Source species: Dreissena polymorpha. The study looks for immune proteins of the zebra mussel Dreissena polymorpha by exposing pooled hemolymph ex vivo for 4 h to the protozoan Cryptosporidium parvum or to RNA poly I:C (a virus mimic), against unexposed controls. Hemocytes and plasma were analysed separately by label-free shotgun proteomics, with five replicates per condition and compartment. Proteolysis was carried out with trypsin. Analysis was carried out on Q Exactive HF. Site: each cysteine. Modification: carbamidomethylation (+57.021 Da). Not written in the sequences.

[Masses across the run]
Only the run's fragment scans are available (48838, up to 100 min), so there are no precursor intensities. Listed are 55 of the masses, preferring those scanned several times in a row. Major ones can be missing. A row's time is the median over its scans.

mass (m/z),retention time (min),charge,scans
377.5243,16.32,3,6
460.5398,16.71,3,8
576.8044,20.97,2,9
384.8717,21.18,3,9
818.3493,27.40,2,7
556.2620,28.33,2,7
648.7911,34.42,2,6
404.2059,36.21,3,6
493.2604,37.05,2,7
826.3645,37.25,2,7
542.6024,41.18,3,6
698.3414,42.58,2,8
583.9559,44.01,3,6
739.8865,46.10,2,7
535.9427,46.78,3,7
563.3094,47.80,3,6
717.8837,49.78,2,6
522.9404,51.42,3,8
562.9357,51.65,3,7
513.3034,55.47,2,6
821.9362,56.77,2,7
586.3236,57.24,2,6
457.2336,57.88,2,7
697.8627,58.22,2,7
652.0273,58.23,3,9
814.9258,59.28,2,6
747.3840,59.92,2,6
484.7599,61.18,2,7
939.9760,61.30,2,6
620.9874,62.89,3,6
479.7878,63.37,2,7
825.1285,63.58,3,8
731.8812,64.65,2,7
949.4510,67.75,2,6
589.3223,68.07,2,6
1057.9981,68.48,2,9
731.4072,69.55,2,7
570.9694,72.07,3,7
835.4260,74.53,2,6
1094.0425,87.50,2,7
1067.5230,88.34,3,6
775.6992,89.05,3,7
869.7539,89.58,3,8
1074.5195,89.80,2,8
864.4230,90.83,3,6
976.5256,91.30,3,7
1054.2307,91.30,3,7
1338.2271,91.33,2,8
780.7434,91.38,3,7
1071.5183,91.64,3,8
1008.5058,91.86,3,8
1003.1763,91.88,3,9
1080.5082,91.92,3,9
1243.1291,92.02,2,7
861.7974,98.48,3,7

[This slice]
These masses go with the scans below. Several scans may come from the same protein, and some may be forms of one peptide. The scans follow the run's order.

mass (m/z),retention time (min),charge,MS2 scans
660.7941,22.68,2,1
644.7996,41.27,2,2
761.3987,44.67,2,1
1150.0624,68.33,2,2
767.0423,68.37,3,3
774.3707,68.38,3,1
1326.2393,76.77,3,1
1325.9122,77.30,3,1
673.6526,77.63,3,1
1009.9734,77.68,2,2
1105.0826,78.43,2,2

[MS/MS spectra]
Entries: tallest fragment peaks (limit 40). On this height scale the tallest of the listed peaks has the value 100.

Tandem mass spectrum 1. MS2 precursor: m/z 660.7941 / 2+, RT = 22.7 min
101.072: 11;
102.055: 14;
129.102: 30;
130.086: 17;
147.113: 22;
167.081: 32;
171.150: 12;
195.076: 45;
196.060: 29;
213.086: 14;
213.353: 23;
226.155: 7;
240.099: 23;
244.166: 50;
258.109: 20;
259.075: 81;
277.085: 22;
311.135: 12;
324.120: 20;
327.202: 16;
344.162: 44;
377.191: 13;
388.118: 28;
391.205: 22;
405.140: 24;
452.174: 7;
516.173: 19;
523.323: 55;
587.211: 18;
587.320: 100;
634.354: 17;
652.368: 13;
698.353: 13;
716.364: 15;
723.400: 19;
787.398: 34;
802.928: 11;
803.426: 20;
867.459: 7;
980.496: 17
Best hit: EM[Oxidation]EQAEPVM[Oxidation]PK (prob. 0.99)
What each peak is: imm. Q = 101.07 | a1 = 102.06 | y1-18 = 129.10 | y1-17 = 130.09 | y1 = 147.11 | b2-64 = 213.09 | y2-18 = 226.16 | int. EQ-18 = 240.10 | y2 = 244.17 | int. EQ = 258.11 | b2-18 = 259.08 | b2 = 277.09 | y3-64 = 327.20 | int. PVM[Oxidation] = 344.16 | b3-18 = 388.12 | y3 = 391.21 | b4-18 = 516.17 | y5-64 = 523.32 | b5-18 = 587.21 | y5 = 587.32 | y6-64 = 652.37 | y6-18 = 698.35 | y6 = 716.36 | y7-64 = 723.40 | y7 = 787.40

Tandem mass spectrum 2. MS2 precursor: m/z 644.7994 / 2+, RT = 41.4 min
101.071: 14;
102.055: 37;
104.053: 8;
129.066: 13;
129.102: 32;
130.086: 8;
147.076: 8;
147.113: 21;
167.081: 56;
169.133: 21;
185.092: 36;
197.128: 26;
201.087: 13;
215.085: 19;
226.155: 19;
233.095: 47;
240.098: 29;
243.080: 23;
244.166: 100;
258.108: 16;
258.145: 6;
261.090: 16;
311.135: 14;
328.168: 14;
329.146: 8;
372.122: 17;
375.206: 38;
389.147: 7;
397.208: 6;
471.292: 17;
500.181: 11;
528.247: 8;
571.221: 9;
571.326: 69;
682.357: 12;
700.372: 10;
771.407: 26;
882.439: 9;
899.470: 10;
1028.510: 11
Best hit: EMEQAEPVMPK (prob. 0.99)
What each peak is: imm. Q = 101.07 | a1 = 102.06 | imm. M = 104.05 | y1-18 = 129.10 | y1-17 = 130.09 | y1 = 147.11 | int. PV-28 = 169.13 | int. PV = 197.13 | int. AE = 201.09 | y2-18 = 226.16 | a2 = 233.10 | int. EQ-18 = 240.10 | b2-18 = 243.08 | y2 = 244.17 | int. EQ = 258.11 | b2 = 261.09 | int. EQA-18 = 311.14 | int. PVM = 328.17 | int. EQA = 329.15 | b3-18 = 372.12 | y3 = 375.21 | int. MEQ = 389.15 | int. AEPV = 397.21 | b4-18 = 500.18 | b5-18 = 571.22 | y5 = 571.33 | y6-18 = 682.36 | y6 = 700.37 | y7 = 771.41 | y8-17 = 882.44 | y8 = 899.47 | y9 = 1028.51

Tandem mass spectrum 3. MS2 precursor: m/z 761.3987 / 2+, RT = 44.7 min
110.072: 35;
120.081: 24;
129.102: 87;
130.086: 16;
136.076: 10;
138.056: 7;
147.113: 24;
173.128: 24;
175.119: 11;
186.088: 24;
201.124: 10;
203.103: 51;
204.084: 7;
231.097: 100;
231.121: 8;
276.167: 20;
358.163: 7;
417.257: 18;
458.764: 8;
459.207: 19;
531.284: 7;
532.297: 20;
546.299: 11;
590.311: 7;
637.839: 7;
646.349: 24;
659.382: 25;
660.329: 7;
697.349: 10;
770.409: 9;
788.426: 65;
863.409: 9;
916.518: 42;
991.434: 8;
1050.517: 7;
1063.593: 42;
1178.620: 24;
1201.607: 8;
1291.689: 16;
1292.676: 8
Best hit: TELDFKELENRK (prob. 0.99)
What each peak is: imm. F = 120.08 | y1-18 = 129.10 | y1-17 = 130.09 | y1 = 147.11 | a2 = 203.10 | b2 = 231.10 | int. ELD = 358.16 | y3 = 417.26 | y7^2+ = 458.76 | b4 = 459.21 | y8^2+ = 532.30 | y4 = 546.30 | y10-17^2+ = 637.84 | y10^2+ = 646.35 | y5 = 659.38 | y6-18 = 770.41 | y6 = 788.43 | b7 = 863.41 | y7 = 916.52 | y8 = 1063.59 | y9 = 1178.62 | y10 = 1291.69

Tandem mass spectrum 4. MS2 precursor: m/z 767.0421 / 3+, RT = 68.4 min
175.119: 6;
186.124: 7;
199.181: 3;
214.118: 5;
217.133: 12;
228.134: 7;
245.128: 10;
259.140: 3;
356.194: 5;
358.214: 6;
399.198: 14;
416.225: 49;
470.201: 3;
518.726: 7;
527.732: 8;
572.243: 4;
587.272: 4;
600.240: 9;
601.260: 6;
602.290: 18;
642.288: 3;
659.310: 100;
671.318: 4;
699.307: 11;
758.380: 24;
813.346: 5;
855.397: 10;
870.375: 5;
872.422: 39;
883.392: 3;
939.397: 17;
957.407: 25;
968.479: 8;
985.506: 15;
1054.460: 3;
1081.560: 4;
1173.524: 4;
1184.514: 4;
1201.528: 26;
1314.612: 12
Best hit: FADEHVNGSPFLLNVGGEPSGR (prob. 0.99)
What each peak is: y1 = 175.12 | int. VN-28 = 186.12 | int. VN = 214.12 | int. PF-28 = 217.13 | int. LN = 228.13 | int. PF = 245.13 | int. PFL = 358.21 | y4-17 = 399.20 | y4 = 416.23 | b9-18^2+ = 470.20 | b10-18^2+ = 518.73 | b10^2+ = 527.73 | a5 = 572.24 | b5 = 600.24 | y6 = 602.29 | y7-17 = 642.29 | y7 = 659.31 | a6 = 671.32 | b6 = 699.31 | y8 = 758.38 | b7 = 813.35 | y9-17 = 855.40 | b8 = 870.38 | y9 = 872.42 | b9-18 = 939.40 | b9 = 957.41 | y10-17 = 968.48 | y10 = 985.51 | b10 = 1054.46 | y11-17 = 1081.56 | a11 = 1173.52 | b11 = 1201.53 | b12 = 1314.61

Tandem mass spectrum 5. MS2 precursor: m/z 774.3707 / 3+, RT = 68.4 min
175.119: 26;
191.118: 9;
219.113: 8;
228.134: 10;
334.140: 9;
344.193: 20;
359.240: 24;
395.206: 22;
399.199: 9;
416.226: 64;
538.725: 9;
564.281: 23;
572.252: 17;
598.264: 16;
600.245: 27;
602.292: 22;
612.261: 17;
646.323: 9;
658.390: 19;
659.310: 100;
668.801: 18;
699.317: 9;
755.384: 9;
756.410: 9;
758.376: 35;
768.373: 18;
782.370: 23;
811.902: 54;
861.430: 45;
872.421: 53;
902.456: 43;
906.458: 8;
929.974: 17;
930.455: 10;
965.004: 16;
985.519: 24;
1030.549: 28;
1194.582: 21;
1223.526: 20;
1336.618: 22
Best hit: no confident match

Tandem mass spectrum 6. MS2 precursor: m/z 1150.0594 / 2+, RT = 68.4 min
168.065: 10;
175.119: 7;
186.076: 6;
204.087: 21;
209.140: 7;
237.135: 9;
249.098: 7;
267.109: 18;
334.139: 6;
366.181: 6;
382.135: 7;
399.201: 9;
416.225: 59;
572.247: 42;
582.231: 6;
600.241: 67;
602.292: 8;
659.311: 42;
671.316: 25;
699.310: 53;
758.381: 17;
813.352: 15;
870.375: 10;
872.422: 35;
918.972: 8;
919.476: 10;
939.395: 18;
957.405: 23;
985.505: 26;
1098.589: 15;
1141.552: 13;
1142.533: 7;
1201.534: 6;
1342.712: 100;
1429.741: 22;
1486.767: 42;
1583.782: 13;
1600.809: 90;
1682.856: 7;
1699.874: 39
Same neutral mass as scan 4, at another charge and at about the same time. Recurring here: scan 4's b11, y1, y4, y6, y7, y8, y9 and y10.
Best hit: FADEHVNGSPFLLNVGGEPSGR (prob. 0.99)
What each peak is: y1 = 175.12 | int. HV-28 = 209.14 | int. HV = 237.14 | int. EH-18 = 249.10 | int. EH = 267.11 | b3 = 334.14 | int. DEH = 382.14 | y4-17 = 399.20 | y4 = 416.23 | a5 = 572.25 | b5-18 = 582.23 | b5 = 600.24 | y6 = 602.29 | y7 = 659.31 | a6 = 671.32 | b6 = 699.31 | y8 = 758.38 | b7 = 813.35 | b8 = 870.38 | y9 = 872.42 | y18^2+ = 918.97 | y18^2+ isotope = 919.48 | b9-18 = 939.40 | b9 = 957.41 | y10 = 985.51 | y11 = 1098.59 | precursor-17^2+ = 1141.55 | b11 = 1201.53 | y13 = 1342.71 | y14 = 1429.74 | y15 = 1486.77 | y16-17 = 1583.78 | y16 = 1600.81 | y17-17 = 1682.86 | y17 = 1699.87

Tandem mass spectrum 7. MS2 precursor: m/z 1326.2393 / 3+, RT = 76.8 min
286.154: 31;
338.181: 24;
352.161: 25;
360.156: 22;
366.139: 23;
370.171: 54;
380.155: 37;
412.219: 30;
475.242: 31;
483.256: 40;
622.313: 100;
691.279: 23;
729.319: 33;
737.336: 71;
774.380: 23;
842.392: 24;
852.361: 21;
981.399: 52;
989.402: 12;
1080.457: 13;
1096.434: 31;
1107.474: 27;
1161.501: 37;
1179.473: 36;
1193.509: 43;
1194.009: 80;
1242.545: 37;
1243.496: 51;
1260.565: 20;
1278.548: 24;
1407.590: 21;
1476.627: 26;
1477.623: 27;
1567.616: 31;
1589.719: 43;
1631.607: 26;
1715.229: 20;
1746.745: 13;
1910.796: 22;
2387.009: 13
Best hit: IPGTNPFDMEASITDPEGKTELCEVM[Oxidation]DEDDFHYR at M+2 (prob. 0.90)
What each peak is: y2 = 338.18 | int. PFD = 360.16 | int. PGTN = 370.17 | int. PEGK = 412.22 | y3 = 475.24 | b5 = 483.26 | y4 = 622.31 | int. PFDMEA = 691.28 | y5 = 737.34 | b8 = 842.39 | y6 = 852.36 | y7 = 981.40 | y17^2+ = 1080.46 | y8 = 1096.43 | y19-64^2+ = 1161.50 | y9-64 = 1179.47 | y19^2+ = 1193.51 | y19^2+ isotope = 1194.01 | b12-18 = 1242.55 | b12 = 1260.57 | y10-64 = 1278.55 | y11-64 = 1407.59 | y12-64 = 1567.62 | b15 = 1589.72 | y12 = 1631.61 | y29^2+ = 1746.75 | y15-64 = 1910.80

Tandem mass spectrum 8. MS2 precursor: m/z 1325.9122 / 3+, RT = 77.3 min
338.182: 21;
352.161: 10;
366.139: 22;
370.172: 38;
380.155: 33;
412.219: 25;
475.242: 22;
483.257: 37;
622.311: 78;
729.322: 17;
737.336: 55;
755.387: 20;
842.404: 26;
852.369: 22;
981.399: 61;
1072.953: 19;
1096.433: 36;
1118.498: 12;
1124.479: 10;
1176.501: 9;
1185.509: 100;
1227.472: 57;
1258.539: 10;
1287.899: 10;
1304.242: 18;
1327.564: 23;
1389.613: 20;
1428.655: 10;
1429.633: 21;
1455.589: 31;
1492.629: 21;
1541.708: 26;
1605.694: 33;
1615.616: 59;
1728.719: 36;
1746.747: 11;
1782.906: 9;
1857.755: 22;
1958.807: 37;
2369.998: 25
Best hit: IPGTNPFDM[Oxidation]EASITDPEGKTELCEVMDEDDFHYR at M+1 (prob. 0.99)
What each peak is: y2 = 338.18 | int. PGTN = 370.17 | int. PEGK = 412.22 | y3 = 475.24 | b5 = 483.26 | y4 = 622.31 | y5 = 737.34 | b8 = 842.40 | y6 = 852.37 | y7 = 981.40 | y8 = 1096.43 | b10 = 1118.50 | y19-18^2+ = 1176.50 | y19^2+ = 1185.51 | y9 = 1227.47 | b12-18 = 1258.54 | precursor-64^3+ = 1304.24 | y11 = 1455.59 | b15-64 = 1541.71 | b15 = 1605.69 | y12 = 1615.62 | y13 = 1728.72 | y29^2+ = 1746.75 | y14 = 1857.76 | y15 = 1958.81 | y19 = 2370.00

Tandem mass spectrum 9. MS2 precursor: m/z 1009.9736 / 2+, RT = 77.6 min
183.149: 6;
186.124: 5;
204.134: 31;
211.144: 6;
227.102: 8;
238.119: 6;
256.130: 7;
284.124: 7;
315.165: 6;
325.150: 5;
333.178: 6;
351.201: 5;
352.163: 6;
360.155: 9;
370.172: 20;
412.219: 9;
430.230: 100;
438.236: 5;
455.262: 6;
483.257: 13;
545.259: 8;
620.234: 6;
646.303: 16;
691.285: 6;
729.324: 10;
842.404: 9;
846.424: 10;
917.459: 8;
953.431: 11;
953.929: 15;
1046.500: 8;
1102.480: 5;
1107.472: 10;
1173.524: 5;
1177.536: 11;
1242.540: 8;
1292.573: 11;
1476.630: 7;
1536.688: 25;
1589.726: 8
Best hit: IPGTNPFDMEASITDPEGK (prob. 0.99)
What each peak is: a2 = 183.15 | y2-18 = 186.12 | y2 = 204.13 | b2 = 211.14 | int. PE = 227.10 | int. PGT-18 = 238.12 | int. PGT = 256.13 | int. PEG = 284.12 | y3-18 = 315.17 | y3 = 333.18 | b4-18 = 351.20 | int. PFD = 360.16 | int. PGTN = 370.17 | y4-18 = 412.22 | y4 = 430.23 | a5 = 455.26 | b5 = 483.26 | y5 = 545.26 | int. PFDME = 620.23 | y6 = 646.30 | b8 = 842.40 | y8 = 846.42 | y9 = 917.46 | y18^2+ = 953.43 | y18^2+ isotope = 953.93 | y10 = 1046.50 | b10 = 1102.48 | b11 = 1173.52 | y11 = 1177.54 | b12-18 = 1242.54 | y12 = 1292.57 | y14 = 1536.69 | b15 = 1589.73

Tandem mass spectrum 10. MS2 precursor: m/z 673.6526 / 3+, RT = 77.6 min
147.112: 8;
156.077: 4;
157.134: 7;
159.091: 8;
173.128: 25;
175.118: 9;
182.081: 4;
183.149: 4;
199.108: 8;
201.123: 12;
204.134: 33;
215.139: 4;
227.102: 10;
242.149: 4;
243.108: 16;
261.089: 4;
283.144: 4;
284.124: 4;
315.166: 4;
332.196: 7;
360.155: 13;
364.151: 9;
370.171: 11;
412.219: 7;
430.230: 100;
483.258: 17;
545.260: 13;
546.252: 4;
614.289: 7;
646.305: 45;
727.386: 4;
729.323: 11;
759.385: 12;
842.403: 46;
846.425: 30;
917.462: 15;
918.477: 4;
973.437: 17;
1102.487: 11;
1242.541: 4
The same neutral mass as scan 9, in a different charge state and at about the same time. Shared peaks include that scan's b8, b10, y2, y4, y5, y6, y8 and y9.
Best hit: IPGTNPFDMEASITDPEGK (prob. 0.99)
What each peak is: y1 = 147.11 | int. SI-28 = 173.13 | a2 = 183.15 | int. PE-28 = 199.11 | int. SI = 201.12 | y2 = 204.13 | int. IT = 215.14 | int. PE = 227.10 | int. ME = 261.09 | int. PEG = 284.12 | y3-18 = 315.17 | int. PFD = 360.16 | int. PGTN = 370.17 | y4-18 = 412.22 | y4 = 430.23 | b5 = 483.26 | y5 = 545.26 | int. PGTNPF = 614.29 | y6 = 646.31 | b7 = 727.39 | y7 = 759.39 | b8 = 842.40 | y8 = 846.43 | y9 = 917.46 | b9 = 973.44 | b10 = 1102.49 | b12-18 = 1242.54

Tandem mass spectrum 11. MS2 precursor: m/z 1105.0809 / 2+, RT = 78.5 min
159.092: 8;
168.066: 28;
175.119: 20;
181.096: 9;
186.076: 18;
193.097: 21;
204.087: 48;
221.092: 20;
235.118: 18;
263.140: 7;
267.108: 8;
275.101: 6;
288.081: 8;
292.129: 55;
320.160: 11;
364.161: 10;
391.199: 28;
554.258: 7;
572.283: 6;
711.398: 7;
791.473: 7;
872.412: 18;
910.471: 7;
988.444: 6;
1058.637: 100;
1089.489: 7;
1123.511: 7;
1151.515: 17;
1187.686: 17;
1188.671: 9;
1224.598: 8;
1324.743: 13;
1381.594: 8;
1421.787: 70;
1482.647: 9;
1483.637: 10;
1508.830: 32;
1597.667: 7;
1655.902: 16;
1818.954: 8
Best hit: YQVYFSPHEPGIYILNIR (prob. 0.99)
What each peak is: y1 = 175.12 | int. PH = 235.12 | int. VY = 263.14 | int. HE = 267.11 | b2-17 = 275.10 | b2 = 292.13 | int. PHE = 364.16 | b3 = 391.20 | b4 = 554.26 | y12^2+ = 711.40 | y6 = 791.47 | y9 = 1058.64 | b9 = 1151.52 | y10 = 1187.69 | y11 = 1324.74 | y12 = 1421.79 | y13 = 1508.83 | y14 = 1655.90 | y15 = 1818.95

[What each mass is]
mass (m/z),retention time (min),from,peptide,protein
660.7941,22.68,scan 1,EM[Oxidation]EQAEPVM[Oxidation]PK,Filamin-A (A0A9D4RKE0)
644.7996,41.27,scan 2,EMEQAEPVMPK,Filamin-A (A0A9D4RKE0)
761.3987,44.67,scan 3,TELDFKELENRK,Filamin-A (A0A9D4RKE0)
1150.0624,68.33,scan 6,FADEHVNGSPFLLNVGGEPSGR,Filamin-A (A0A9D4RKE0)
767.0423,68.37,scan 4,FADEHVNGSPFLLNVGGEPSGR,Filamin-A (A0A9D4RKE0)
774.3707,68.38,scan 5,unknown,-
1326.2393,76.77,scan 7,IPGTNPFDMEASITDPEGKTELCEVM[Oxidation]DEDDFHYR at M+2,Filamin-A (A0A9D4RKE0)
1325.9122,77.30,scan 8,IPGTNPFDM[Oxidation]EASITDPEGKTELCEVMDEDDFHYR at M+1,Filamin-A (A0A9D4RKE0)
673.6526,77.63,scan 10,IPGTNPFDMEASITDPEGK,Filamin-A (A0A9D4RKE0)
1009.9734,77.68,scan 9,IPGTNPFDMEASITDPEGK,Filamin-A (A0A9D4RKE0)
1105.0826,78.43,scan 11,YQVYFSPHEPGIYILNIR,Filamin-A (A0A9D4RKE0)

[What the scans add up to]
- Scans 1, 2, 3, 4, 6, 7, 8, 9, 10 and 11: 6 peptides of Filamin-A (DPMN_032751, A0A9D4RKE0). These scans cover residues 297-348, 356-366 and 375-408 of its 916 residues.